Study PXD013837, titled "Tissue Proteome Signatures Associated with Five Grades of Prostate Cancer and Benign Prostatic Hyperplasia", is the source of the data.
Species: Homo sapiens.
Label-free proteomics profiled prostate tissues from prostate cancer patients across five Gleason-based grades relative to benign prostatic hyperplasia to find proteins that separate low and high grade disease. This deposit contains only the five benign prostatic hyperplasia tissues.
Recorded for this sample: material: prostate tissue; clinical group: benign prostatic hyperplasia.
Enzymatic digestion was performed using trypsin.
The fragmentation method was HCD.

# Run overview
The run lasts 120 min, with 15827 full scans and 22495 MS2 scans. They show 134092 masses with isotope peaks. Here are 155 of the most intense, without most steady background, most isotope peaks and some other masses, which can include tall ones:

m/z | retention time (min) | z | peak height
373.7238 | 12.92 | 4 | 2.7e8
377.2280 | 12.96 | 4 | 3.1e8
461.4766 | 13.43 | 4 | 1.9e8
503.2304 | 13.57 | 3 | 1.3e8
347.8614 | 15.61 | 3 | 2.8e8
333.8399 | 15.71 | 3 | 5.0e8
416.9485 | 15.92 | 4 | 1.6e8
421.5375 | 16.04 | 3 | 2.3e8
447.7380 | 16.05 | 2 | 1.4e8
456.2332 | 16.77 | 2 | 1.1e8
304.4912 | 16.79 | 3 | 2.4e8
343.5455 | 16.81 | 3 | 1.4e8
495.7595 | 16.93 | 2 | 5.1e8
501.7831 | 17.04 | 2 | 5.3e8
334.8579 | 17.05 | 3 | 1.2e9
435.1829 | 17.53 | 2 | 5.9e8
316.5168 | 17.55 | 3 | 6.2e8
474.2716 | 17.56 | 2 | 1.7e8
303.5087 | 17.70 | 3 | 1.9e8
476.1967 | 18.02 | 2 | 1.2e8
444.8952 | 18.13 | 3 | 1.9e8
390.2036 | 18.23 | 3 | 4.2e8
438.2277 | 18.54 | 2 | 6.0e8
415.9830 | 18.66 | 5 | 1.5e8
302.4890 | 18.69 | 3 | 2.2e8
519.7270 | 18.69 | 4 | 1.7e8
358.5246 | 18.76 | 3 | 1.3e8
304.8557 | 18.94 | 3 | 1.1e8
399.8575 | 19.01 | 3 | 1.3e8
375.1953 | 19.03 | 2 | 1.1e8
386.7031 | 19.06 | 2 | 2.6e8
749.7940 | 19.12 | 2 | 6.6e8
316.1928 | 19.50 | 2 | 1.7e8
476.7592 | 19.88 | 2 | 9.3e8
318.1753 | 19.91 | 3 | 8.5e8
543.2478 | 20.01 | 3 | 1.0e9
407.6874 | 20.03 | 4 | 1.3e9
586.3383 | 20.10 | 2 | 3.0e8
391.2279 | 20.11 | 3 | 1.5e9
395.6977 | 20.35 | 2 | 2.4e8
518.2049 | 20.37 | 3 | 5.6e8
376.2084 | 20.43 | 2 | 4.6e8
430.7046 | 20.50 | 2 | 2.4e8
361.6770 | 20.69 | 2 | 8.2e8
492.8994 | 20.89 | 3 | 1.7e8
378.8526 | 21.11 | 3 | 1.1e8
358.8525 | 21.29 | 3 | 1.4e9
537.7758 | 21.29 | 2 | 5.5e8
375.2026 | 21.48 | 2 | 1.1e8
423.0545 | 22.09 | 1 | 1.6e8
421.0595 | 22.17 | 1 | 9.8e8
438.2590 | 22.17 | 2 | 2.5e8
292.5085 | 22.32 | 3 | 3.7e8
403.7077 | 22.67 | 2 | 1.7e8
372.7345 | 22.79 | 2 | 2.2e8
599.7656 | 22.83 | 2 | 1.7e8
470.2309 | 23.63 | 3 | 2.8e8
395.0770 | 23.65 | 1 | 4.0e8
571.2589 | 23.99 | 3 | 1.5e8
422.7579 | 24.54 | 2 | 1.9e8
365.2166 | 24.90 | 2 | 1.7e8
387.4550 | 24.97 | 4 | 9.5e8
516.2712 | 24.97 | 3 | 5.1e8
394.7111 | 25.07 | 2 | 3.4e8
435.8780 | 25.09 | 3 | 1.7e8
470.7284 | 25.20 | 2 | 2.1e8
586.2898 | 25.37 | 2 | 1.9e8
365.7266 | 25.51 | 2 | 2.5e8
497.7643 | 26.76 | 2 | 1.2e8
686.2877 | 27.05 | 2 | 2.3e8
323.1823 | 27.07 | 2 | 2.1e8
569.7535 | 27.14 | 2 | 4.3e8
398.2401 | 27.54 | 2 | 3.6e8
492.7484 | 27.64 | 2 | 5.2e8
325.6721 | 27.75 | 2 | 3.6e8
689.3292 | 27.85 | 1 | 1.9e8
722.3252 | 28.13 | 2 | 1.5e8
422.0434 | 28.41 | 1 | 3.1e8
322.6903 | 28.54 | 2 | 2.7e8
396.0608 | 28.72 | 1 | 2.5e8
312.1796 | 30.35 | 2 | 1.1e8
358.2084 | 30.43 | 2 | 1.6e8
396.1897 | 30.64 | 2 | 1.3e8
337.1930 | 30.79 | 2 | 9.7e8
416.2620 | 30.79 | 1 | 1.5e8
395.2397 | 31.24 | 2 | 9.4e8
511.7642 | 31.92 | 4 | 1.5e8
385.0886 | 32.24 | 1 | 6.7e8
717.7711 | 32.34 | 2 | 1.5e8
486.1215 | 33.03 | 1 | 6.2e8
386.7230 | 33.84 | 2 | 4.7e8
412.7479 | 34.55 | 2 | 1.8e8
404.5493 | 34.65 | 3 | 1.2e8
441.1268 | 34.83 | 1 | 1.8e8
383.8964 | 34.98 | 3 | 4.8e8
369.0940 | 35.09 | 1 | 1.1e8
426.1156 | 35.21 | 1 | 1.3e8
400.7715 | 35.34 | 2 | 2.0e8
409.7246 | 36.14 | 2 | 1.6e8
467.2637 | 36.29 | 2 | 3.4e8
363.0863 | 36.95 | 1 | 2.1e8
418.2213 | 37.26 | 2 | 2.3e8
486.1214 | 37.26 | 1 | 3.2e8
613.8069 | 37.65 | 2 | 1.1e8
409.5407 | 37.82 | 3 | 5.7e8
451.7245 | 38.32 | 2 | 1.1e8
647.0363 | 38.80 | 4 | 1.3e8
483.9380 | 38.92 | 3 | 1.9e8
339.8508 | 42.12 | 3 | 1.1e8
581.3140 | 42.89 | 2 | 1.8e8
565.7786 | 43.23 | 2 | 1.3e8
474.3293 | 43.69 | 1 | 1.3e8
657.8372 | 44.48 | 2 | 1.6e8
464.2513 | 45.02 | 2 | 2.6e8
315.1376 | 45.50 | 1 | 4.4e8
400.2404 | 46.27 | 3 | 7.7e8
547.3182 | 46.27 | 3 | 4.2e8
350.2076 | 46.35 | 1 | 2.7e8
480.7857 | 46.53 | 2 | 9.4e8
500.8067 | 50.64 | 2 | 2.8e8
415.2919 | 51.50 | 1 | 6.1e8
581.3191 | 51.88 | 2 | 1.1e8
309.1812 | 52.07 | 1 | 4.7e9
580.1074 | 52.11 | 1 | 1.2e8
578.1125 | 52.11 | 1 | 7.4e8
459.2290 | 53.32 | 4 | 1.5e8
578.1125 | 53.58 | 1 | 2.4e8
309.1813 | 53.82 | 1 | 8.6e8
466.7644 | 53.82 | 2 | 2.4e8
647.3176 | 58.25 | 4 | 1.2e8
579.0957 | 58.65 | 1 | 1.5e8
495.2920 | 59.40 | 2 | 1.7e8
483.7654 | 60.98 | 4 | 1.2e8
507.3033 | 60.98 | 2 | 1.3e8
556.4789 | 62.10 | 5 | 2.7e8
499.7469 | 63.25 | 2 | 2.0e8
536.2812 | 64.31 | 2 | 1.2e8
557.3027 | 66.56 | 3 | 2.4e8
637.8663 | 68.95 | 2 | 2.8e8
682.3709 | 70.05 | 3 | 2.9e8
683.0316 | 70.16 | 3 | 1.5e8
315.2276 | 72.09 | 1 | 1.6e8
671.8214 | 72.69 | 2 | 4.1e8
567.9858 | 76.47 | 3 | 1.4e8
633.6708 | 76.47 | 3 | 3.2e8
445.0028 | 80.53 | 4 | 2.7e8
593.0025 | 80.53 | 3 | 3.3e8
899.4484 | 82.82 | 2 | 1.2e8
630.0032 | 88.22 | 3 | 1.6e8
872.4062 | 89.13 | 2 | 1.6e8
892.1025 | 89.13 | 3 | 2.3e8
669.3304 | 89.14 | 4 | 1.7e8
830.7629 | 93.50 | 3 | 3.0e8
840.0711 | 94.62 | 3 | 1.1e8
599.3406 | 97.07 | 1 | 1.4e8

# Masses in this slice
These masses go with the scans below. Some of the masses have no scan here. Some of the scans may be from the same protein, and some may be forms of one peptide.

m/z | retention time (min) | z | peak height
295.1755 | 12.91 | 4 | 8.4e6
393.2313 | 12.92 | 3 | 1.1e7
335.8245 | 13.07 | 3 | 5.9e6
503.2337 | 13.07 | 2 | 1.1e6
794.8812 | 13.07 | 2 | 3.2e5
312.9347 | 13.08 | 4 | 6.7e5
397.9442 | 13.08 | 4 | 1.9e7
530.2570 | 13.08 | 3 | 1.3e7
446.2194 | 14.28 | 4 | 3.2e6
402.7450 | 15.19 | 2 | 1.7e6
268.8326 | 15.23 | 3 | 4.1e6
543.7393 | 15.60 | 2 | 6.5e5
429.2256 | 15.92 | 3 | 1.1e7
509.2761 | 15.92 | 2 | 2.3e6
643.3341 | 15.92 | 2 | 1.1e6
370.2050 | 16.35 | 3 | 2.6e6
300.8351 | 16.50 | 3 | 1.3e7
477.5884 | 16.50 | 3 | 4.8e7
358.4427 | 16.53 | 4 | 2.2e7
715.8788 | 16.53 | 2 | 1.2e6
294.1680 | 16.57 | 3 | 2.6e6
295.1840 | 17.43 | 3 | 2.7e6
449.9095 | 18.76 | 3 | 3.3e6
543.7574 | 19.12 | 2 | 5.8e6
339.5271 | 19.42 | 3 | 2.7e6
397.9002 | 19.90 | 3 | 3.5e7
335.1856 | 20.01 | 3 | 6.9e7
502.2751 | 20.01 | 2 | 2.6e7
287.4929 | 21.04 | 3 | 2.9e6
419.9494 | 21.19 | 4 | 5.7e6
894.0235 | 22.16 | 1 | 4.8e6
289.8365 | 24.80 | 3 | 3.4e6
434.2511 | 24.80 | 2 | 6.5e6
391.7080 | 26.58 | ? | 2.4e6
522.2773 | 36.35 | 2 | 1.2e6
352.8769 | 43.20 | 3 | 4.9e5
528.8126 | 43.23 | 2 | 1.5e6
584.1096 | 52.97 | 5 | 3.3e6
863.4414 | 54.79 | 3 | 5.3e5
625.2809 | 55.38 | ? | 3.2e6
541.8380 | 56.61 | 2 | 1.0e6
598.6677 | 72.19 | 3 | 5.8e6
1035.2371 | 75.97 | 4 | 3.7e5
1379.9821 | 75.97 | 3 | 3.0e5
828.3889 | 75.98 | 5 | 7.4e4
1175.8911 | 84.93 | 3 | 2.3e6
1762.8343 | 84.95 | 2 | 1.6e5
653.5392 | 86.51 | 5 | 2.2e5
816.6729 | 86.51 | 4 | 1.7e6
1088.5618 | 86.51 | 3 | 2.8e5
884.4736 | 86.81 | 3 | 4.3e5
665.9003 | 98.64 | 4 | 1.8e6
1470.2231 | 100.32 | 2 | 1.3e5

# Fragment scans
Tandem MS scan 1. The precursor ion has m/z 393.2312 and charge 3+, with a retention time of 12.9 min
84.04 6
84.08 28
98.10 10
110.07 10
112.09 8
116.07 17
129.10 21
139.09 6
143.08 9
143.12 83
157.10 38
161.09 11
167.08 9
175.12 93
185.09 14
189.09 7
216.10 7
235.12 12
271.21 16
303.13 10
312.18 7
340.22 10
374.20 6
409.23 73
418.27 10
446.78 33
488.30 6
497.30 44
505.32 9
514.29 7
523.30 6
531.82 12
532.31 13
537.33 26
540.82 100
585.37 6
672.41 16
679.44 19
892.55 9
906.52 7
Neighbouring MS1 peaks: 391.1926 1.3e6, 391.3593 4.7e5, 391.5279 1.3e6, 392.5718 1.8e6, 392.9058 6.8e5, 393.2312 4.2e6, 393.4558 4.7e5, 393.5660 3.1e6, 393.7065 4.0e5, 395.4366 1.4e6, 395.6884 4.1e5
Assignment: SPTGGIKKPHR (0.99)
Protein: Histone H3.X (H3Y2, P0DPK5)
Peak assignments: {"84.08": "imm. K-NH3", "110.07": "imm. H", "112.09": "imm. R-NH3", "157.10": "a2", "167.08": "b2-H2O", "175.12": "y1", "185.09": "b2", "216.10": "int TGG", "235.12": "int PH", "312.18": "y2", "409.23": "y3", "418.27": "y7++", "446.78": "y8++", "488.30": "y9-H2O++", "497.30": "y9++", "537.33": "y4", "892.55": "y8"}

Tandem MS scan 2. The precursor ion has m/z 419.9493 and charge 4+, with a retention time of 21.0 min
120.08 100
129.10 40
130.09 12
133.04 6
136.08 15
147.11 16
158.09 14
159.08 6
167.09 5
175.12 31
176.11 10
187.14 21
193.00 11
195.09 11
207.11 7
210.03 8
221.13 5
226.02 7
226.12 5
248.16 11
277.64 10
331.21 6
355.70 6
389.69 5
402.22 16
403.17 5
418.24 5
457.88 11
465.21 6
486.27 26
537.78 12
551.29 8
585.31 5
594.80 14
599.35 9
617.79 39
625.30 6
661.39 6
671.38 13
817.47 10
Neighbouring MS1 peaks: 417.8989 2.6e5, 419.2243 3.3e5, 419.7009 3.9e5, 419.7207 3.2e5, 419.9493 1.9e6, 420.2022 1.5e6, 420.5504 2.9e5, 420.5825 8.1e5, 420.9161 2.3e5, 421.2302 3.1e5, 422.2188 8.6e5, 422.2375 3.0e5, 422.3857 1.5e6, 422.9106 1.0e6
Assignment: FTGHC(cam)SC(cam)RPGVSGVR (0.99)
Protein: Laminin subunit beta-2 (LAMB2, P55268)
Peak assignments: {"120.08": "imm. F", "133.04": "imm. C(cam)", "158.09": "y1-NH3", "159.08": "int TG", "167.09": "int GH-CO", "175.12": "y1", "195.09": "int GH", "221.13": "a2", "331.21": "y3", "418.24": "y4", "457.88": "y12+++", "537.78": "y10++", "617.79": "y11++", "671.38": "y7"}

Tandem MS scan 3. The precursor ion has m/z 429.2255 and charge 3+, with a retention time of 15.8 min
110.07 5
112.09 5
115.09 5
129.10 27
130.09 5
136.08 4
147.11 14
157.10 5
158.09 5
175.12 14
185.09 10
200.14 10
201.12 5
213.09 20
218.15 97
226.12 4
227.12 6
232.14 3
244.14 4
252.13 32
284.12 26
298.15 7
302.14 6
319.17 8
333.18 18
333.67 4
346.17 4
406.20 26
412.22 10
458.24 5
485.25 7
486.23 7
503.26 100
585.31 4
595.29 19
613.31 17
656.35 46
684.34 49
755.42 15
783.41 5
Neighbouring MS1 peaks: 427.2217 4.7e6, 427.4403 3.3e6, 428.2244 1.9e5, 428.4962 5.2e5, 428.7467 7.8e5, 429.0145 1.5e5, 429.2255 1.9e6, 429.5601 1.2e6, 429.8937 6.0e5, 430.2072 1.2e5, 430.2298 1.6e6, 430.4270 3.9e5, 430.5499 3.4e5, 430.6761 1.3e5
Assignment: SRPAGGSAVPSSGR (0.99)
Protein: Tensin-1 (TNS1, Q9HBL0)
Peak assignments: {"112.09": "imm. R-NH3", "157.10": "int PS-CO", "158.09": "y1-NH3", "175.12": "y1", "185.09": "int PS", "226.12": "int PAG", "227.12": "b2-NH3", "232.14": "y2", "244.14": "b2", "252.13": "y5++", "298.15": "b7-H2O++", "319.17": "y3", "333.67": "b8-H2O++", "406.20": "y4", "485.25": "y5-H2O", "486.23": "y5-NH3", "503.26": "y5", "585.31": "a7", "595.29": "b7-H2O", "613.31": "b7", "656.35": "a8", "684.34": "b8", "755.42": "a9", "783.41": "b9"}

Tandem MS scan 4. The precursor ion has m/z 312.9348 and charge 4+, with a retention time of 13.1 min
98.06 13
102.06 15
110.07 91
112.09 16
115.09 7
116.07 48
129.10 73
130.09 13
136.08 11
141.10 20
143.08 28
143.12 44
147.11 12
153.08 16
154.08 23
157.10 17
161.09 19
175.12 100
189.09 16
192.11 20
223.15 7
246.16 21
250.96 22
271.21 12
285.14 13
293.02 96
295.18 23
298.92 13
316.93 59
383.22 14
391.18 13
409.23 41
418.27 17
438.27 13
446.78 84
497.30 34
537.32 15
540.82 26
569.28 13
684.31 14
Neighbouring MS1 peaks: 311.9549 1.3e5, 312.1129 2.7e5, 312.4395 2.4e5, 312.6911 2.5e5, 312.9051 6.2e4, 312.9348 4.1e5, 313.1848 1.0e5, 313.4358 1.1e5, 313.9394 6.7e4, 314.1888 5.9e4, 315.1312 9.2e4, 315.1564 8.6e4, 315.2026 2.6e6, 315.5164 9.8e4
Relative to scan 1, the neutral mass is about 71.04 Da heavier. Shared peaks include scan 1's y1, y3, y4, y7++, y8++ and y9++.
Assignment: ASPTGGIKKPHR (0.99)
Protein: Histone H3.X (H3Y2, P0DPK5)
Peak assignments: {"110.07": "imm. H", "112.09": "imm. R-NH3", "175.12": "y1", "295.18": "y11++++", "409.23": "y3", "418.27": "y7++", "438.27": "y8-NH3++", "446.78": "y8++", "497.30": "y9++", "537.32": "y4"}

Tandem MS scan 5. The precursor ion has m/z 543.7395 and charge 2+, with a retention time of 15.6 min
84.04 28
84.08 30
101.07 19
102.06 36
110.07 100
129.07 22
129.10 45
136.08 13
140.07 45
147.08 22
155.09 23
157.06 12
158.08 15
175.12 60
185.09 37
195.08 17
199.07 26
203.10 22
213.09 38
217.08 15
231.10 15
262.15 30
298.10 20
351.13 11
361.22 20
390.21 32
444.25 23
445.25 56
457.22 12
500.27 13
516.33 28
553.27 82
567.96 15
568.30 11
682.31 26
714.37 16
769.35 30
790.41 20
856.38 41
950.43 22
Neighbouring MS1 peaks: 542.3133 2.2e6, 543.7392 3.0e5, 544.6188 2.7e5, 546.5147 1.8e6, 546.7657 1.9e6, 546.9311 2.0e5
Assignment: ETSSEYQSR (0.99)
Protein: Histamine N-methyltransferase (HNMT, P50135)
Peak assignments: {"84.04": "imm. E-H2O", "101.07": "imm. Q", "102.06": "a1", "136.08": "imm. Y", "175.12": "y1", "203.10": "a2", "213.09": "b2-H2O", "231.10": "b2", "262.15": "y2", "390.21": "y3", "553.27": "y4", "682.31": "y5", "769.35": "y6", "856.38": "y7"}

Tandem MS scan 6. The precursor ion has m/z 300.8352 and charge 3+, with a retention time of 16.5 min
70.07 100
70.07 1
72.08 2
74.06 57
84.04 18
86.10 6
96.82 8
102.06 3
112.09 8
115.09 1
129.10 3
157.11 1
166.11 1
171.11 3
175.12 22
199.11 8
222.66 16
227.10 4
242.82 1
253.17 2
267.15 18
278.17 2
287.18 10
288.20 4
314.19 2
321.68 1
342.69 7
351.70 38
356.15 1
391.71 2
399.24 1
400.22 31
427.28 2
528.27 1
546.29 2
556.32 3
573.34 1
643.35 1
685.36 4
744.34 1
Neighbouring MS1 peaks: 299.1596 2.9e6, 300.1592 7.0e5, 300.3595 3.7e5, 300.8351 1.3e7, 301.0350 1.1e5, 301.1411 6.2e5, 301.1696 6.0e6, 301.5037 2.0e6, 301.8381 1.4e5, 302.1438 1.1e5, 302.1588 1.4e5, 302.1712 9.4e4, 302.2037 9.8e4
Assignment: TPEEIRR (0.65); else TPEELRR (0.30)
Mass alone cannot separate the I and L versions.
Protein: Annexin A4 (ANXA4, P09525) (or a close relative)
Peak assignments under the best match: {"70.07": "imm. P", "74.06": "a1", "84.04": "imm. E-H2O", "86.10": "imm. L/I", "102.06": "imm. E", "112.09": "imm. R-NH3", "157.11": "y1-H2O", "166.11": "y2++", "171.11": "a2", "175.12": "y1", "199.11": "b2", "222.66": "y3++", "227.10": "int PE", "267.15": "y6+++", "278.17": "y4-H2O++", "287.18": "y4++", "314.19": "y2-NH3", "342.69": "y5-H2O++", "351.70": "y5++", "356.15": "int PEE", "391.71": "y6-NH3++", "399.24": "int EIR", "400.22": "y6++", "427.28": "y3-NH3", "556.32": "y4-NH3", "573.34": "y4", "685.36": "y5-NH3"}

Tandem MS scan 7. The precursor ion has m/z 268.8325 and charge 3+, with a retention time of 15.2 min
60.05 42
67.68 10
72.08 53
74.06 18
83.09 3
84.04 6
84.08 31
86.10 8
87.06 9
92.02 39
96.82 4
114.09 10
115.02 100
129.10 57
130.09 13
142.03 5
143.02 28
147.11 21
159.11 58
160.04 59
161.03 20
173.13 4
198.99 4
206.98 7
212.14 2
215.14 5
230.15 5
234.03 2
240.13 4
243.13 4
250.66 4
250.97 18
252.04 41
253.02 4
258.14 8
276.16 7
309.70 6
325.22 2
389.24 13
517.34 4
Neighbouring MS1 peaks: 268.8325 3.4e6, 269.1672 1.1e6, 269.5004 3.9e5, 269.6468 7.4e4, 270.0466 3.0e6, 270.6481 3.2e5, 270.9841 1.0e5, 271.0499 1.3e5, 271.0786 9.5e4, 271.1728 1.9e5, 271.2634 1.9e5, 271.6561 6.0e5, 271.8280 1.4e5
Assignment: SVTKLEK (0.99)
Protein: Tropomyosin alpha-1 chain (TPM1, P09493)
Peak assignments: {"60.05": "a1", "72.08": "imm. V", "74.06": "y1++", "84.04": "imm. E-H2O", "84.08": "imm. K-NH3", "86.10": "imm. L/I", "129.10": "y1-H2O", "130.09": "y1-NH3", "147.11": "y1", "159.11": "a2", "250.66": "y4-NH3++", "258.14": "y2-H2O", "276.16": "y2", "309.70": "y5++", "389.24": "y3", "517.34": "y4"}

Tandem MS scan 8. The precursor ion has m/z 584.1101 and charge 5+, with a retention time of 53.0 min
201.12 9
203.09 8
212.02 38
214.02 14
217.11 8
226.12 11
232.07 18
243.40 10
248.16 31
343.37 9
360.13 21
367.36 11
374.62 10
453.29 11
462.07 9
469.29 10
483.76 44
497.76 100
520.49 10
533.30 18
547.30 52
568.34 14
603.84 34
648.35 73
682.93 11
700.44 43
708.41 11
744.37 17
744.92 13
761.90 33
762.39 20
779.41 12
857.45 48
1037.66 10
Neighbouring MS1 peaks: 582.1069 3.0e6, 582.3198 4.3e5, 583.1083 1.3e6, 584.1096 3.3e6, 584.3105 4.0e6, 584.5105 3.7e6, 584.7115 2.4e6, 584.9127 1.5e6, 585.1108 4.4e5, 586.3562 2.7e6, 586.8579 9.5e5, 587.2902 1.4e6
Assignment: KLQC(cam)VDLHVISNDVC(cam)AQVHPQKVTK (0.90)
Protein: Prostate-specific antigen (KLK3, P07288)
Peak assignments: {"201.12": "int IS", "226.12": "int PQ", "232.07": "int C(cam)A", "248.16": "y2", "360.13": "int C(cam)AQ", "453.29": "int PQKV", "497.76": "b8++", "547.30": "b9++", "568.34": "y10++", "603.84": "b10++", "648.35": "y11++", "700.44": "y6", "744.37": "b6", "761.90": "b13++", "857.45": "b7"}

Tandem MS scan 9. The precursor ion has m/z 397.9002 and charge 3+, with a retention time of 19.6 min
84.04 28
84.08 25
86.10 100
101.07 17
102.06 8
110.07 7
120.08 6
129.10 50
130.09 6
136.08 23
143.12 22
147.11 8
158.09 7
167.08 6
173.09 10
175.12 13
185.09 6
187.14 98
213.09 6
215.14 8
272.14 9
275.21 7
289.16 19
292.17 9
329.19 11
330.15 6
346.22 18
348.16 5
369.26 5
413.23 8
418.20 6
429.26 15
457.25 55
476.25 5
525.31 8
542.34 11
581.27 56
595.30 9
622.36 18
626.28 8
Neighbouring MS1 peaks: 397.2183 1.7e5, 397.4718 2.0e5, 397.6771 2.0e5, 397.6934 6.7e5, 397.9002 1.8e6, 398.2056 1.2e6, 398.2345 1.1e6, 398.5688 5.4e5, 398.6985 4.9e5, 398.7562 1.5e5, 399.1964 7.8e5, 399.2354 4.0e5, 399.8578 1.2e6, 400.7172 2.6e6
Assignment: RATQIPSYKK (0.99)
Protein: Prostatic acid phosphatase (ACP3, P15309)
Peak assignments: {"84.04": "imm. Q-NH3", "84.08": "imm. K-NH3", "86.10": "imm. L/I", "101.07": "imm. Q", "129.10": "y1-H2O", "130.09": "y1-NH3", "136.08": "imm. Y", "147.11": "y1", "275.21": "y2", "329.19": "b3", "330.15": "int PSY-H2O", "348.16": "int PSY", "429.26": "a4", "457.25": "b4", "476.25": "int PSYK", "525.31": "y4", "622.36": "y5"}

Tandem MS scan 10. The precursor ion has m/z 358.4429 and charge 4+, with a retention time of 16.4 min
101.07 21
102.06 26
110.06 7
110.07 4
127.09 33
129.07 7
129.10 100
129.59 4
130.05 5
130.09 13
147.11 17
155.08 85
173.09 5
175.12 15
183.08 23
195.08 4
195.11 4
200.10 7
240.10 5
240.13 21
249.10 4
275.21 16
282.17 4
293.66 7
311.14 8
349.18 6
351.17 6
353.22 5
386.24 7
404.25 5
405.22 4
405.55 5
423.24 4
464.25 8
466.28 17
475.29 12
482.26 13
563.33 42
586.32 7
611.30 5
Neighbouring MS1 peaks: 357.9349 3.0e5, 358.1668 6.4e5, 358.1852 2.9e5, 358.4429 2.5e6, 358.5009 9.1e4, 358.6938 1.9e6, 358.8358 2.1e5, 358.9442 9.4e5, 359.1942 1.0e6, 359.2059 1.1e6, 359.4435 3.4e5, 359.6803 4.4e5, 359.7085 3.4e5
Assignment: EAQEKLEQAEKK (0.90)
Protein: Tropomyosin beta chain (TPM2, P07951)
Peak assignments: {"101.07": "imm. Q", "102.06": "a1", "129.10": "y1-H2O", "129.59": "y2-NH3++", "130.09": "y1-NH3", "147.11": "y1", "173.09": "a2", "183.08": "b2-H2O", "275.21": "y2", "293.66": "y5-NH3++", "311.14": "b3-H2O", "386.24": "y3-H2O", "404.25": "y3", "423.24": "y7++", "475.29": "y4", "586.32": "y5-NH3"}

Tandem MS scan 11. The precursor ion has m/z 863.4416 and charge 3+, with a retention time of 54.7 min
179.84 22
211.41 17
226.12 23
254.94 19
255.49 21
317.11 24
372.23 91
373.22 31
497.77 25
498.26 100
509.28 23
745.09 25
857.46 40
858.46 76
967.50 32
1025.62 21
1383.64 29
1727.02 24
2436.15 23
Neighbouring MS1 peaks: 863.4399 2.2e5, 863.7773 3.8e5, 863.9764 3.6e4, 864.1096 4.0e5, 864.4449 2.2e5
Relative to scan 8, the neutral mass is about 328.21 Da lighter. Shared peaks include scan 8's b7 and b8++. Moved by the same mass: scan 8's y6 to 372.23 (y3 here).
Assignment: KLQC(cam)VDLHVISNDVC(cam)AQVHPQK (0.60)
Protein: Prostate-specific antigen (KLK3, P07288), if the peptide is right
Peak assignments: {"317.11": "int SND", "372.23": "y3", "497.77": "b8++", "509.28": "y4", "857.46": "b7", "967.50": "y8"}

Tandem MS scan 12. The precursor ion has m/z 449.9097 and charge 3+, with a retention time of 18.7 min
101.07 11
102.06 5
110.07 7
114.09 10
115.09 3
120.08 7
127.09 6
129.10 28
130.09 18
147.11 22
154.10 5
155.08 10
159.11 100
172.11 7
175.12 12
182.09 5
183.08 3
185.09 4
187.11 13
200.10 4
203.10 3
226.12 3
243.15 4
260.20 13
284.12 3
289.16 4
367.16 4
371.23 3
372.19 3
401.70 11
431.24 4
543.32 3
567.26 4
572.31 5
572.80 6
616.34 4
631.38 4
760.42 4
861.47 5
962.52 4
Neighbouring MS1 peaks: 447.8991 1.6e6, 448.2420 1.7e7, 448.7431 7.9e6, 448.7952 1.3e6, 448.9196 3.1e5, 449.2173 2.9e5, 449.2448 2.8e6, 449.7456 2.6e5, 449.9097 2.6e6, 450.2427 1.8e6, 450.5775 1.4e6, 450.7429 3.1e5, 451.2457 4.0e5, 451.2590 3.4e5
Assignment: SVQATTENKELK (0.99)
Protein: Delta(3,5)-Delta(2,4)-dienoyl-CoA isomerase, mitochondrial (ECH1, Q13011)
Peak assignments: {"101.07": "imm. Q", "102.06": "imm. E", "129.10": "y1-H2O", "130.09": "y1-NH3", "147.11": "y1", "159.11": "a2", "172.11": "int QA-CO", "185.09": "int TT-H2O", "187.11": "b2", "200.10": "int QA", "203.10": "int TT", "243.15": "int NK", "260.20": "y2", "371.23": "y3-H2O", "372.19": "int ENK", "431.24": "y7++", "572.31": "y10-H2O++", "572.80": "y10-NH3++", "631.38": "y5", "760.42": "y6", "861.47": "y7", "962.52": "y8"}

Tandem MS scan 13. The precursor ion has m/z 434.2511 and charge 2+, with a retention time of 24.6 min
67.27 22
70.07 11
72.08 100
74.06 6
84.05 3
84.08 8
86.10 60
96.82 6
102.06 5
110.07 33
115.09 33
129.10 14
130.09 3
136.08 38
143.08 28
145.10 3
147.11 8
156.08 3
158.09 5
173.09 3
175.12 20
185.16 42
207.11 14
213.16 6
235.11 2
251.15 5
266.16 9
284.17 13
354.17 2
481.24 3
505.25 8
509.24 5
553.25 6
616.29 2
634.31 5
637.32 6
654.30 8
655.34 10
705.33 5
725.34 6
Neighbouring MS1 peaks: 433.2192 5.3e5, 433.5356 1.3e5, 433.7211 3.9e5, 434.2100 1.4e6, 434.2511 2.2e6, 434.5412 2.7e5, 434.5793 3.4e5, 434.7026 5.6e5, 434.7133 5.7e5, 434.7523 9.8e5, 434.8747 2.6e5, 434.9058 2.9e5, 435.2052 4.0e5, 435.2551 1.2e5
Assignment: VLEELHK (0.90)
Protein: Isoform 6 of Tropomyosin alpha-1 chain (TPM1, P09493-6)
Peak assignments: {"72.08": "imm. V", "84.05": "imm. E-H2O", "84.08": "imm. K-NH3", "86.10": "imm. L/I", "102.06": "imm. E", "110.07": "imm. H", "129.10": "y1-H2O", "130.09": "y1-NH3", "147.11": "y1", "185.16": "a2", "213.16": "b2", "251.15": "int LH", "266.16": "y2-H2O", "284.17": "y2", "509.24": "int EELH", "637.32": "y5-H2O", "655.34": "y5"}

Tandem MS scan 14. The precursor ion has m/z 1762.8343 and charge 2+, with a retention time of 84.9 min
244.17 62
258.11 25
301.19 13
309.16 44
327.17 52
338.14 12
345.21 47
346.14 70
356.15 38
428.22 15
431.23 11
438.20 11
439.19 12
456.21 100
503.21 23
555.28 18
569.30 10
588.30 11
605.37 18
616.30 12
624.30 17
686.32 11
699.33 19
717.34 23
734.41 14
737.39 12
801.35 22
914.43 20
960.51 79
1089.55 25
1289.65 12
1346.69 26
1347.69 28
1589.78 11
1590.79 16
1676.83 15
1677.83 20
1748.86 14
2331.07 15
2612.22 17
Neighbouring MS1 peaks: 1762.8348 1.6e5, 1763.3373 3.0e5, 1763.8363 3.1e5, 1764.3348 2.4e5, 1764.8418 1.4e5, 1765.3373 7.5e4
Assignment: VMDLPTQEPALGTTC(cam)YASGWGSIEPEEFLTPK (0.90)
Protein: Prostate-specific antigen (KLK3, P07288)
Peak assignments: {"244.17": "y2", "309.16": "int PTQ-H2O", "327.17": "int PTQ", "338.14": "int EPE-H2O", "345.21": "y3", "346.14": "b3", "356.15": "int EPE", "456.21": "int PTQE", "503.21": "int PEEF", "605.37": "y5", "616.30": "int PEEFL", "624.30": "int PTQEPA", "717.34": "int PEEFLT", "734.41": "y6", "914.43": "b8", "960.51": "y8", "1089.55": "y9", "1289.65": "y11", "1346.69": "y12", "1347.69": "y12 iso1", "1589.78": "y14", "1590.79": "y14 iso1", "1676.83": "y15", "1677.83": "y15 iso1"}

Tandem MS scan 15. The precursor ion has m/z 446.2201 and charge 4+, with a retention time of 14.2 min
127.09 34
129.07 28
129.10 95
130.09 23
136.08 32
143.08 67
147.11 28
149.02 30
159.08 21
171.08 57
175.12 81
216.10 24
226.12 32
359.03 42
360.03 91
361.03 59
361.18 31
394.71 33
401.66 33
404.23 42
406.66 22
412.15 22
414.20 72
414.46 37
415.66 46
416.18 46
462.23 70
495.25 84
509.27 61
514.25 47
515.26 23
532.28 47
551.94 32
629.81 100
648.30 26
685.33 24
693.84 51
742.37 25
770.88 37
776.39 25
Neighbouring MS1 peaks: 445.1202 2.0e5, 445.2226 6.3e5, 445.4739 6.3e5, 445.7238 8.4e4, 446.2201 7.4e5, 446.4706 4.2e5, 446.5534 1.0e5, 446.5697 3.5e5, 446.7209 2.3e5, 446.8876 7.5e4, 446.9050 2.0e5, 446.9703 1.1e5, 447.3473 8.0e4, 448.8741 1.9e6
Assignment: GAP(ox)GPQGPRGDKGETGER (0.70)
Protein: Collagen alpha-1(III) chain (COL3A1, P02461), if the peptide is right
Peak assignments: {"129.07": "b2", "175.12": "y1", "361.18": "y3", "414.20": "y16++++", "414.46": "y16++++ iso1", "462.23": "y4", "495.25": "y14+++", "514.25": "y15+++", "551.94": "y16+++", "629.81": "y12++", "648.30": "y6", "685.33": "y13-NH3++", "693.84": "y13++", "742.37": "y14++", "770.88": "y15++", "776.39": "y7"}

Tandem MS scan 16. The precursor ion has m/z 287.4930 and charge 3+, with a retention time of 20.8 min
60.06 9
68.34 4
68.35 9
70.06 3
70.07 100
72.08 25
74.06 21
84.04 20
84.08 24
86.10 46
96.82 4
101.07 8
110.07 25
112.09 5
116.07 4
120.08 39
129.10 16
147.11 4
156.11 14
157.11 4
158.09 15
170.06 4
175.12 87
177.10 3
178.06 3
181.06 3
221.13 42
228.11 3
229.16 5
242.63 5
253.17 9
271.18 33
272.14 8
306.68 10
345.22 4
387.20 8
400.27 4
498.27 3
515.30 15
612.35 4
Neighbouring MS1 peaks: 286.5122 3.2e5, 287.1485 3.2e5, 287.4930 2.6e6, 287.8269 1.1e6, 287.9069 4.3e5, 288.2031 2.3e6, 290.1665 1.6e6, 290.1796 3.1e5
Assignment: TFPDRPK (0.95)
Protein: Synemin (SYNM, O15061)
Peak assignments: {"70.07": "imm. P", "74.06": "y1++", "84.08": "imm. K-NH3", "112.09": "imm. R-NH3", "120.08": "imm. F", "129.10": "y1-H2O", "147.11": "y1", "221.13": "a2", "306.68": "y5++", "400.27": "y3", "498.27": "y4-NH3", "515.30": "y4", "612.35": "y5"}

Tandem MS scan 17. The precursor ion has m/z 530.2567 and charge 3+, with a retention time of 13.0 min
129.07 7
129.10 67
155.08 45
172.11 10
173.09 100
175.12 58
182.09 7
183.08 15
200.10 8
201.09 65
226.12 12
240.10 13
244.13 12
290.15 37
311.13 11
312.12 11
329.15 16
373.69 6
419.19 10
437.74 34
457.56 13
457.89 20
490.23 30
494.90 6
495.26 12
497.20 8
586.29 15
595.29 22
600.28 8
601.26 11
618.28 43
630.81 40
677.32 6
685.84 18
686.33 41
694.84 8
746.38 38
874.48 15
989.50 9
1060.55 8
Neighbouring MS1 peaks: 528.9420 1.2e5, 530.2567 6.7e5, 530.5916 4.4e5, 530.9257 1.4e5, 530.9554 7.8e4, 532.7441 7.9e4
Assignment: AEQAEADKKQAEDR (0.99)
Protein: Tropomyosin beta chain (TPM2, P07951)
Peak assignments: {"172.11": "int QA-CO", "173.09": "a2", "175.12": "y1", "183.08": "b2-H2O", "200.10": "int QA", "201.09": "b2", "244.13": "int DK", "290.15": "y2", "311.13": "b3-H2O", "312.12": "b3-NH3", "329.15": "b3", "373.69": "y6++", "419.19": "y3", "437.74": "y7++", "490.23": "y4", "495.26": "y8++", "586.29": "y10-H2O++", "595.29": "y10++", "600.28": "y5-H2O", "601.26": "y5-NH3", "618.28": "y5", "630.81": "y11++", "685.84": "y12-H2O++", "686.33": "y12-NH3++", "694.84": "y12++", "746.38": "y6", "874.48": "y7", "989.50": "y8", "1060.55": "y9"}

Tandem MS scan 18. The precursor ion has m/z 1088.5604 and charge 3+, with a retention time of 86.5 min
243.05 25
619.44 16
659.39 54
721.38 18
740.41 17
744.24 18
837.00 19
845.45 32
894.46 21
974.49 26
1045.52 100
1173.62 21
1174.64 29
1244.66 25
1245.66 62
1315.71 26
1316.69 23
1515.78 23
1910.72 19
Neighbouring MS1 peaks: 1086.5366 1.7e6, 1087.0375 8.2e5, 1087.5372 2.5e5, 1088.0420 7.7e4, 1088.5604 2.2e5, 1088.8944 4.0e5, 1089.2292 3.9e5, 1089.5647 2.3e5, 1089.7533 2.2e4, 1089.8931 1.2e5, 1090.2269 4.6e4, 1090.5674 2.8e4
Assignment: VLEELHKAEDSLLAAEEAAAKAEADVASLNR (0.90)
Protein: Isoform 6 of Tropomyosin alpha-1 chain (TPM1, P09493-6)
Peak assignments: {"659.39": "y6", "721.38": "b6", "845.45": "y8", "974.49": "y9", "1045.52": "y10", "1173.62": "y11", "1244.66": "y12", "1245.66": "b24++", "1315.71": "y13", "1515.78": "y15"}

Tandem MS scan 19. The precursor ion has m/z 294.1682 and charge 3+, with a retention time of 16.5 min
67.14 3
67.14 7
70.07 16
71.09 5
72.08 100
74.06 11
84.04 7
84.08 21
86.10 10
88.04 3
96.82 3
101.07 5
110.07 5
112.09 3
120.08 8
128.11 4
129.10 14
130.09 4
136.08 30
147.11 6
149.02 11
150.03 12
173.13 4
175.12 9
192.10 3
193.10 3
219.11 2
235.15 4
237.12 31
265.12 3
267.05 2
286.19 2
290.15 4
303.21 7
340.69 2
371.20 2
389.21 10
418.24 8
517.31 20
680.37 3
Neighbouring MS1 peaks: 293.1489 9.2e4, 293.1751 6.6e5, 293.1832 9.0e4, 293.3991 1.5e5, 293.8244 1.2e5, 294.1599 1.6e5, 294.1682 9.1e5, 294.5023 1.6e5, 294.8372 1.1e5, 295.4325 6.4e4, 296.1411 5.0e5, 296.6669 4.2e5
Assignment: VTYVDRK (0.99)
Protein: Synemin (SYNM, O15061)
Peak assignments: {"72.08": "imm. V", "74.06": "y1++", "84.08": "imm. K-NH3", "88.04": "imm. D", "112.09": "imm. R-NH3", "129.10": "y1-H2O", "130.09": "y1-NH3", "136.08": "imm. Y", "147.11": "y1", "173.13": "a2", "237.12": "int TY-CO", "265.12": "int TY", "286.19": "y2-NH3", "303.21": "y2", "340.69": "y5++", "371.20": "int VDR", "418.24": "y3", "517.31": "y4", "680.37": "y5"}

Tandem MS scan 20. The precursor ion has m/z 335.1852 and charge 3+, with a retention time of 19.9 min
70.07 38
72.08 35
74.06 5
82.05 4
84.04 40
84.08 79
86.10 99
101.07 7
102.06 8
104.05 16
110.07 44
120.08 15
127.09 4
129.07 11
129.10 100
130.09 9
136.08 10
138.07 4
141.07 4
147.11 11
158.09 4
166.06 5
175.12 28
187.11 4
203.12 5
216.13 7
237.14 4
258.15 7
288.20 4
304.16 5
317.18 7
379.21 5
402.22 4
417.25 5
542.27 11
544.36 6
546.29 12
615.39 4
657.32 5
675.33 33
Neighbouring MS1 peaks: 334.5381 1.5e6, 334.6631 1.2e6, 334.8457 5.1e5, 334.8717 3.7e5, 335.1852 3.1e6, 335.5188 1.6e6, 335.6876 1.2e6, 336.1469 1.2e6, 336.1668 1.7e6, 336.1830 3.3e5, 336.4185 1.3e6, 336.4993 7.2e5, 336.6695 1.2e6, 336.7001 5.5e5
Assignment: LSKEEIER (0.90)
Protein: Heat shock 70 kDa protein 1A (HSPA1A, P0DMV8) (or a close relative)
Peak assignments: {"84.04": "imm. E-H2O", "84.08": "imm. K-NH3", "86.10": "imm. L/I", "102.06": "imm. E", "158.09": "y1-NH3", "175.12": "y1", "304.16": "y2", "402.22": "y6++", "417.25": "y3", "546.29": "y4", "657.32": "y5-H2O", "675.33": "y5"}

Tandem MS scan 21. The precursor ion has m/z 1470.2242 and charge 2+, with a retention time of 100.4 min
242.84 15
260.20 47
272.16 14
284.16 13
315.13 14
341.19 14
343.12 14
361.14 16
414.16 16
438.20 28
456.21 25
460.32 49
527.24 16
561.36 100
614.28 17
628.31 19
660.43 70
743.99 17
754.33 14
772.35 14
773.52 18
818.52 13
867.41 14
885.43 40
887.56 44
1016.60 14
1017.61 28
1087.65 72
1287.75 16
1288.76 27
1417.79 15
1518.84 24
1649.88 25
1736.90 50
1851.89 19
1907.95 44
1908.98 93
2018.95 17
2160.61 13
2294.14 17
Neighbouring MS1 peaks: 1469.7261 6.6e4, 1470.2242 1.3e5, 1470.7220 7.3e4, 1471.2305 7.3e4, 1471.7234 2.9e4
Assignment: unassigned

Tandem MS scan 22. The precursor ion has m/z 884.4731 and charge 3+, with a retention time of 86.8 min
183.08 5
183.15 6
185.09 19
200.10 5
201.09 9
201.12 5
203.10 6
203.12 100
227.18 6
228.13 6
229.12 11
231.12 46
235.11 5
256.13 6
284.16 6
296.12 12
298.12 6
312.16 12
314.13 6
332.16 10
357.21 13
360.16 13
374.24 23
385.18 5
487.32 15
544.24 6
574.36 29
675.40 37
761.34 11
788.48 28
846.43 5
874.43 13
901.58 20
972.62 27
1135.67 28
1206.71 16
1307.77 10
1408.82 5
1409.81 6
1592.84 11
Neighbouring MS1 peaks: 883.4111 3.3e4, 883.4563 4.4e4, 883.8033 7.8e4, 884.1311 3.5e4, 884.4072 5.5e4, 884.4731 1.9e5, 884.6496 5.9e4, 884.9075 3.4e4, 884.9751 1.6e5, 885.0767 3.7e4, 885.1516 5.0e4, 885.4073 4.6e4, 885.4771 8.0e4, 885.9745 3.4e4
Assignment: SVPNTGTARMVETTAYALLTSLNLK (0.98)
Protein: Complement C5 (C5, P01031)
Peak assignments: {"185.09": "int TT-H2O", "201.12": "int SL", "203.10": "int TT", "203.12": "int MV-CO", "227.18": "int LL", "228.13": "int LN", "229.12": "int VE", "231.12": "int MV", "235.11": "int AY", "284.16": "b3", "357.21": "y3-NH3", "360.16": "int MVE", "374.24": "y3", "487.32": "y4", "574.36": "y5", "675.40": "y6", "788.48": "y7", "901.58": "y8", "972.62": "y9", "1135.67": "y10", "1206.71": "y11", "1307.77": "y12", "1408.82": "y13", "1409.81": "y13 iso1"}

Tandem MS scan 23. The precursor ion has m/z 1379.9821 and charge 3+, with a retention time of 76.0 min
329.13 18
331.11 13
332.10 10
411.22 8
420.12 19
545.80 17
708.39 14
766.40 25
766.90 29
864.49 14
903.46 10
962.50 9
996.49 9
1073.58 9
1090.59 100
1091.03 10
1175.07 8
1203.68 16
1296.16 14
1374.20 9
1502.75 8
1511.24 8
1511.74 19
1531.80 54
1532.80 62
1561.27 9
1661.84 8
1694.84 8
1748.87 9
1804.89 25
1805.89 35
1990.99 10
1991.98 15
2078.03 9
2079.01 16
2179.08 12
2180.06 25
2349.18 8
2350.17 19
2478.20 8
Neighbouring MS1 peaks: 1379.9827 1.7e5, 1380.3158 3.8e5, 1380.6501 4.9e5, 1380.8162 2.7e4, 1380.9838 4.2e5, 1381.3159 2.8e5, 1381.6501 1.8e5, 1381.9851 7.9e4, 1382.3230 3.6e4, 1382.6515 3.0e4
Assignment: STC(cam)SGDSGGPLVC(cam)NGVLQGITSWGSEPC(cam)ALPERPSLYTK (0.90)
Protein: Prostate-specific antigen (KLK3, P07288)
Peak assignments: {"329.13": "int PC(cam)A", "331.11": "b3-H2O", "332.10": "int C(cam)NG", "411.22": "y3", "420.12": "int C(cam)SGD", "545.80": "y9++", "708.39": "y6", "766.40": "y13++", "766.90": "y13++ iso1", "864.49": "y7", "1073.58": "y9-NH3", "1090.59": "y9", "1175.07": "y21++", "1203.68": "y10", "1531.80": "y13", "1532.80": "y13 iso1", "1804.89": "y16", "1805.89": "y16 iso1", "1990.99": "y17", "1991.98": "y17 iso1", "2078.03": "y18", "2179.08": "y19", "2349.18": "y21", "2350.17": "y21 iso1"}

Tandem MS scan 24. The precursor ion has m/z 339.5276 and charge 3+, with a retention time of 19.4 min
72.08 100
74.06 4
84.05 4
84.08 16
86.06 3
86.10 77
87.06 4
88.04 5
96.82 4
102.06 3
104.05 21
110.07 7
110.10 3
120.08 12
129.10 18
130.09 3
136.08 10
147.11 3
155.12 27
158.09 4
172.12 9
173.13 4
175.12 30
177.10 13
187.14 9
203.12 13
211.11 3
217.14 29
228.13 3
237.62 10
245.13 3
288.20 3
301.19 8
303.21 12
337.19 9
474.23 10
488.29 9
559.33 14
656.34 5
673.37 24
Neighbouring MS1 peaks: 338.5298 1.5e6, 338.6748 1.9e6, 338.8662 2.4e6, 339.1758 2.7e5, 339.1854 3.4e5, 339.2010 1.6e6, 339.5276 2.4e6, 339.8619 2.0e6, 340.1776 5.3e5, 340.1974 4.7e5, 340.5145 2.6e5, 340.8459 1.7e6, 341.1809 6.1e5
Assignment: VMLNAGQKR (0.98)
Protein: Tensin-1 (TNS1, Q9HBL0)
Peak assignments: {"72.08": "imm. V", "84.05": "imm. Q-NH3", "84.08": "imm. K-NH3", "86.10": "imm. L/I", "87.06": "imm. N", "104.05": "imm. M", "158.09": "y1-NH3", "175.12": "y1", "203.12": "a2", "217.14": "int ML-CO", "228.13": "int LN", "245.13": "int ML", "303.21": "y2", "337.19": "y6++", "488.29": "y4", "559.33": "y5", "656.34": "y6-NH3", "673.37": "y6"}

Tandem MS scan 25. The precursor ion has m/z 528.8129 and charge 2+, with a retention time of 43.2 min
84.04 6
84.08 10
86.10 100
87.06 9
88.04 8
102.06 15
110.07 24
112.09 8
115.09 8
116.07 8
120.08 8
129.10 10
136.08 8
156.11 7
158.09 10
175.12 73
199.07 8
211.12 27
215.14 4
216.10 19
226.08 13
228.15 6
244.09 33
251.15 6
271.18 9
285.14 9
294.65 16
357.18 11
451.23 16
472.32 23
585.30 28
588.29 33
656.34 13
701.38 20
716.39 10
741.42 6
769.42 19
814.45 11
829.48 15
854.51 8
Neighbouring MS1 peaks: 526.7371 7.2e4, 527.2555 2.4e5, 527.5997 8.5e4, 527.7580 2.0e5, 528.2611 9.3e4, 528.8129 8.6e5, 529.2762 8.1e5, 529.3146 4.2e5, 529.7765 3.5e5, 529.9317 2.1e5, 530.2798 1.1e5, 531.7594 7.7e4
Assignment: ARLEDALLR (0.99)
Protein: Synemin (SYNM, O15061)
Peak assignments: {"84.04": "imm. E-H2O", "86.10": "imm. L/I", "88.04": "imm. D", "102.06": "imm. E", "112.09": "imm. R-NH3", "158.09": "y1-NH3", "175.12": "y1", "211.12": "b2-NH3", "228.15": "b2", "271.18": "y2-NH3", "472.32": "y4", "585.30": "b5", "656.34": "b6", "716.39": "y6", "741.42": "a7", "769.42": "b7", "829.48": "y7"}

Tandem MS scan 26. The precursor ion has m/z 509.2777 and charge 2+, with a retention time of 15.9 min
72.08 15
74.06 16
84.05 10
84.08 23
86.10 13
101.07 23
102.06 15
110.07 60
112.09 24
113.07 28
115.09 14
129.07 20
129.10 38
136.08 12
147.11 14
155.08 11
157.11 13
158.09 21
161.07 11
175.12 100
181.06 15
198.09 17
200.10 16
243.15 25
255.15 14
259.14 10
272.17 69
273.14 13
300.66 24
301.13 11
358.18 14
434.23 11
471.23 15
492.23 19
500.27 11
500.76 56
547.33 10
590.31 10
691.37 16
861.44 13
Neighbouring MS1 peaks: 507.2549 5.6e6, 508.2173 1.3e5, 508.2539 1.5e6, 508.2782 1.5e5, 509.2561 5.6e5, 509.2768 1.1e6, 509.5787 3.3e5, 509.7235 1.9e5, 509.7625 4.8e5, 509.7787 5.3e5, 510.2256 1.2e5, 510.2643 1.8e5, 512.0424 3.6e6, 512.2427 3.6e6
Assignment: RGQELSATR (0.99)
Protein: Supervillin (SVIL, O95425)
Peak assignments: {"74.06": "imm. T", "84.05": "imm. E-H2O", "86.10": "imm. L/I", "101.07": "imm. Q", "102.06": "imm. E", "112.09": "imm. R-NH3", "157.11": "y1-H2O", "158.09": "y1-NH3", "175.12": "y1", "259.14": "y2-NH3", "471.23": "b4", "500.27": "p-H2O++", "500.76": "p-NH3++", "861.44": "y8"}

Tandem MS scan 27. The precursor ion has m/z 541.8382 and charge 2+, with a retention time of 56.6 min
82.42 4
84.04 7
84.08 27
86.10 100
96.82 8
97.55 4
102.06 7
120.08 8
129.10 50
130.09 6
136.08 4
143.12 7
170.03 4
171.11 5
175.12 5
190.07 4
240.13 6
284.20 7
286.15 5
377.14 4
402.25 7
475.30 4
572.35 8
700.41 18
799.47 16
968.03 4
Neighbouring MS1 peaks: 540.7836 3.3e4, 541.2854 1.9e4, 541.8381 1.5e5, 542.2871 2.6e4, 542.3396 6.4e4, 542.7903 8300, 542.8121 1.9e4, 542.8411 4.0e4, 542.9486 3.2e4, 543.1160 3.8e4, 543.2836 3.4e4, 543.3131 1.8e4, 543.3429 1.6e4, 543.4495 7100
Assignment: LGIVQGIVGAR (0.99)
Protein: Laminin subunit beta-2 (LAMB2, P55268)
Peak assignments: {"84.04": "imm. Q-NH3", "86.10": "imm. L/I", "143.12": "a2", "171.11": "b2", "175.12": "y1", "284.20": "b3", "286.15": "y3-NH3", "402.25": "y4", "572.35": "y6", "700.41": "y7", "799.47": "y8"}

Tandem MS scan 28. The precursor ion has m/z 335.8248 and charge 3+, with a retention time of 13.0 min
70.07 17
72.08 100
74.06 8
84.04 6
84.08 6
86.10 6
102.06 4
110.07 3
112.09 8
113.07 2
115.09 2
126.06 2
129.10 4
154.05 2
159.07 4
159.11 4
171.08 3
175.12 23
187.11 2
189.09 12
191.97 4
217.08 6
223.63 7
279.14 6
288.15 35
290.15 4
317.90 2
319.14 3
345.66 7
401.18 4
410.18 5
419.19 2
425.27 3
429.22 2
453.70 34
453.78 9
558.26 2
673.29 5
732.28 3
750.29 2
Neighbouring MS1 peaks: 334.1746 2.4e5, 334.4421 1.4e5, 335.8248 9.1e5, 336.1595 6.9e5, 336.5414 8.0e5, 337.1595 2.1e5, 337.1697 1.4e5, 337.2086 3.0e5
Assignment: VSEDERDR (0.99)
Protein: Isoform 6 of Tropomyosin alpha-1 chain (TPM1, P09493-6)
Peak assignments: {"72.08": "imm. V", "84.04": "imm. E-H2O", "102.06": "imm. E", "112.09": "imm. R-NH3", "159.11": "a2", "175.12": "y1", "187.11": "b2", "189.09": "int SE-CO", "217.08": "int SE", "223.63": "y3++", "279.14": "y4-H2O++", "288.15": "y4++", "290.15": "y2", "345.66": "y5++", "401.18": "y6-H2O++", "410.18": "y6++", "429.22": "y3-NH3", "453.70": "y7++", "558.26": "y4-NH3", "673.29": "y5-NH3"}

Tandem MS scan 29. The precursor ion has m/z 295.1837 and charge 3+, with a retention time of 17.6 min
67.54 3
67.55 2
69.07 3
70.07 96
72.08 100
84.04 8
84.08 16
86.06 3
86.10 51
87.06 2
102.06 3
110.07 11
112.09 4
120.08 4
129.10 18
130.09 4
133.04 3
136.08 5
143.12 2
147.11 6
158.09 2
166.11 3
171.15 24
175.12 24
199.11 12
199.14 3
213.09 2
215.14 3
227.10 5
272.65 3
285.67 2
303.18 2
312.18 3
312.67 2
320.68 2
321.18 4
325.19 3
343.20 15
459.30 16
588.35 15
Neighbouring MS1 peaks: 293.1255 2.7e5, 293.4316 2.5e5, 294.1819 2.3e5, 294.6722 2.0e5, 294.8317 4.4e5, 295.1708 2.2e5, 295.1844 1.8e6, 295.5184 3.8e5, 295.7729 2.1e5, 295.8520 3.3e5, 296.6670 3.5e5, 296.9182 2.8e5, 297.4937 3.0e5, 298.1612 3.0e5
Assignment: VVPEGVKR (0.95)
Protein: Complement C5 (C5, P01031)
Peak assignments: {"70.07": "imm. P", "72.08": "imm. V", "84.04": "imm. E-H2O", "84.08": "imm. K-NH3", "102.06": "imm. E", "112.09": "imm. R-NH3", "158.09": "y1-NH3", "171.15": "a2", "175.12": "y1", "199.11": "int PE-CO", "199.14": "b2", "227.10": "int PE", "285.67": "y5-H2O++", "343.20": "y6++", "459.30": "y4", "588.35": "y5"}

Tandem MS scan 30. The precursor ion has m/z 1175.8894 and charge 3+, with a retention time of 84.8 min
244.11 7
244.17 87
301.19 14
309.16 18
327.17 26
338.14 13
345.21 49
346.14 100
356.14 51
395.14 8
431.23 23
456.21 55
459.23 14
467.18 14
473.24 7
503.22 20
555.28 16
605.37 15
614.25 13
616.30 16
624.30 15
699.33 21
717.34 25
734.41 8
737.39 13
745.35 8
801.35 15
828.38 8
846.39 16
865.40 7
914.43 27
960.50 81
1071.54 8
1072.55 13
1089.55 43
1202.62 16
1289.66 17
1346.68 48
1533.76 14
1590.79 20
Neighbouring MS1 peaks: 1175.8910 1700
Assignment: VMDLPTQEPALGTTC(cam)YASGWGSIEPEEFLTPK selected as M+1 (0.85)
Protein: Prostate-specific antigen (KLK3, P07288)
Peak assignments: {"244.11": "int GW", "244.17": "y2", "309.16": "int PTQ-H2O", "327.17": "int PTQ", "338.14": "int EPE-H2O", "345.21": "y3", "346.14": "b3", "356.14": "int EPE", "395.14": "int C(cam)YA", "431.23": "a4", "456.21": "int PTQE", "459.23": "b4", "503.22": "int PEEF", "605.37": "y5", "616.30": "int PEEFL", "624.30": "int PTQEPA", "717.34": "int PEEFLT", "734.41": "y6", "914.43": "b8", "960.50": "y8", "1071.54": "y9-H2O", "1072.55": "y9-H2O iso1", "1089.55": "y9", "1202.62": "y10", "1289.66": "y11", "1346.68": "y12"}

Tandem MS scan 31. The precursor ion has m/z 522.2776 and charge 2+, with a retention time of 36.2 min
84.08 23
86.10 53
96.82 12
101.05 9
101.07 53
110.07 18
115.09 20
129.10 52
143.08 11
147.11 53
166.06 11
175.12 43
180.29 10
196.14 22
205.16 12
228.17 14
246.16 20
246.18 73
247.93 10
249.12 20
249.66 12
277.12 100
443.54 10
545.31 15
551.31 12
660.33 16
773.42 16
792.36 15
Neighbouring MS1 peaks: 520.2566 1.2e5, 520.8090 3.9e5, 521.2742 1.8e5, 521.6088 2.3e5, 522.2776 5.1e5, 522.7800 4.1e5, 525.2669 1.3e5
Assignment: AAQLDGLEAR (0.95)
Protein: Laminin subunit beta-2 (LAMB2, P55268)
Peak assignments: {"86.10": "imm. L/I", "101.07": "imm. Q", "115.09": "a2", "143.08": "b2", "175.12": "y1", "246.16": "y2", "545.31": "y5", "660.33": "y6", "773.42": "y7"}

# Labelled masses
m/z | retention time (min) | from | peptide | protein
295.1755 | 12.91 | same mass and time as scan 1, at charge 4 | SPTGGIKKPHR | H3Y2
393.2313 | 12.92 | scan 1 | SPTGGIKKPHR | H3Y2
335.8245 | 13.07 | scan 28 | VSEDERDR | TPM1
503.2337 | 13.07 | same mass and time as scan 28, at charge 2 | VSEDERDR | TPM1
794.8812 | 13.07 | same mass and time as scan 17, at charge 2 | AEQAEADKKQAEDR | TPM2
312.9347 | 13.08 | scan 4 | ASPTGGIKKPHR | H3Y2
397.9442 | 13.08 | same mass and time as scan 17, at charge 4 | AEQAEADKKQAEDR | TPM2
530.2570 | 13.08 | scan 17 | AEQAEADKKQAEDR | TPM2
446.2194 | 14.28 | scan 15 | GAP(ox)GPQGPRGDKGETGER (uncertain) | COL3A1, if the peptide is right
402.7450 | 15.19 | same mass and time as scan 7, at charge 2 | SVTKLEK | TPM1
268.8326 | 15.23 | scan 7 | SVTKLEK | TPM1
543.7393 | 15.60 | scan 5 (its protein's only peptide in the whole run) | ETSSEYQSR | HNMT (rests on one peptide)
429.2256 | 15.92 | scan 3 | SRPAGGSAVPSSGR | TNS1
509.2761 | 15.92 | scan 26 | RGQELSATR | SVIL
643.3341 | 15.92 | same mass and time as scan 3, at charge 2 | SRPAGGSAVPSSGR | TNS1
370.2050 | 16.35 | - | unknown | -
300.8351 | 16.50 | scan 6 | TPEEIRR (I or L uncertain) | ANXA4 (or a close relative)
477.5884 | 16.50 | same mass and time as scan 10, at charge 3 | EAQEKLEQAEKK | TPM2
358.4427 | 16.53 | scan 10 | EAQEKLEQAEKK | TPM2
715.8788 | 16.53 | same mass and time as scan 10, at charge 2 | EAQEKLEQAEKK | TPM2
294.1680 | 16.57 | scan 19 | VTYVDRK | SYNM
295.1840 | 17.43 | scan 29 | VVPEGVKR | C5
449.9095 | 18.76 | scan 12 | SVQATTENKELK | ECH1
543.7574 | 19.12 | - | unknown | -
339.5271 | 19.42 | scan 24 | VMLNAGQKR | TNS1
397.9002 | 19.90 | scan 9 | RATQIPSYKK | ACP3
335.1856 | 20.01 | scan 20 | LSKEEIER | HSPA1A (or a close relative)
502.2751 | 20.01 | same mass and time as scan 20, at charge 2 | LSKEEIER | HSPA1A (or a close relative)
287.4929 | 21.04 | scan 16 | TFPDRPK | SYNM
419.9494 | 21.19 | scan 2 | FTGHC(cam)SC(cam)RPGVSGVR | LAMB2
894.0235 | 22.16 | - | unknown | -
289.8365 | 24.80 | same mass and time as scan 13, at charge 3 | VLEELHK | TPM1
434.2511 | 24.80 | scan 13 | VLEELHK | TPM1
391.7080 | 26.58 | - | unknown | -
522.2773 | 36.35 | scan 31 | AAQLDGLEAR | LAMB2
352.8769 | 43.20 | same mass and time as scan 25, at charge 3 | ARLEDALLR | SYNM
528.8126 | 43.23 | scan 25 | ARLEDALLR | SYNM
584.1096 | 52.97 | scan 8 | KLQC(cam)VDLHVISNDVC(cam)AQVHPQKVTK | KLK3
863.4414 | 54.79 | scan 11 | KLQC(cam)VDLHVISNDVC(cam)AQVHPQK (uncertain) | KLK3, if the peptide is right
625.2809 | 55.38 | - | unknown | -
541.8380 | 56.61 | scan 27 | LGIVQGIVGAR | LAMB2
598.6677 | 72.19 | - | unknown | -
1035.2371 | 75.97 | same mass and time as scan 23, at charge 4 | STC(cam)SGDSGGPLVC(cam)NGVLQGITSWGSEPC(cam)ALPERPSLYTK | KLK3
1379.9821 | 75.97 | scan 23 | STC(cam)SGDSGGPLVC(cam)NGVLQGITSWGSEPC(cam)ALPERPSLYTK | KLK3
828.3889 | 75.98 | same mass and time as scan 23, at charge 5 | STC(cam)SGDSGGPLVC(cam)NGVLQGITSWGSEPC(cam)ALPERPSLYTK | KLK3
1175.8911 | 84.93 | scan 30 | VMDLPTQEPALGTTC(cam)YASGWGSIEPEEFLTPK selected as M+1 | KLK3
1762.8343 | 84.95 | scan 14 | VMDLPTQEPALGTTC(cam)YASGWGSIEPEEFLTPK | KLK3
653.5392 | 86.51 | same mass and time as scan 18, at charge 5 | VLEELHKAEDSLLAAEEAAAKAEADVASLNR | TPM1
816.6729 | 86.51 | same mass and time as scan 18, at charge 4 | VLEELHKAEDSLLAAEEAAAKAEADVASLNR | TPM1
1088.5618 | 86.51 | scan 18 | VLEELHKAEDSLLAAEEAAAKAEADVASLNR | TPM1
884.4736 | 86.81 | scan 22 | SVPNTGTARMVETTAYALLTSLNLK | C5
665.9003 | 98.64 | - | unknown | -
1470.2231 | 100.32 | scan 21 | unknown | -

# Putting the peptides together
- Scans 1 and 4: 2 peptides of Histone H3.X (H3Y2, P0DPK5). These scans cover residues 30-41 of its 147 residues.
- Scans 2, 27 and 31: 3 peptides of Laminin subunit beta-2 (LAMB2, P55268). These scans cover residues 1158-1172, 1238-1248 and 1770-1779 of its 1798 residues.
- Scans 3 and 24: 2 peptides of Tensin-1 (TNS1, Q9HBL0). These scans cover residues 590-603 and 1831-1839 of its 1839 residues.
- Scans 8, 14, 23 and 30: 3 peptides of Prostate-specific antigen (KLK3, P07288). These scans cover residues 138-194 and 207-245 of its 261 residues. Scan 11 may belong here too.
- Scans 10 and 17: 2 peptides of Tropomyosin beta chain (TPM2, P07951). These scans cover residues 22-35 and 66-77 of its 284 residues.
- Scans 13, 18 and 28: 3 peptides of Isoform 6 of Tropomyosin alpha-1 chain (TPM1, P09493-6). These scans cover residues 52-90 of its 284 residues.
- Scans 16, 19 and 25: 3 peptides of Synemin (SYNM, O15061). These scans cover residues 249-257, 444-450 and 668-674 of its 1565 residues.
- Scans 22 and 29: 2 peptides of Complement C5 (C5, P01031). These scans cover residues 929-936 and 1238-1262 of its 1676 residues.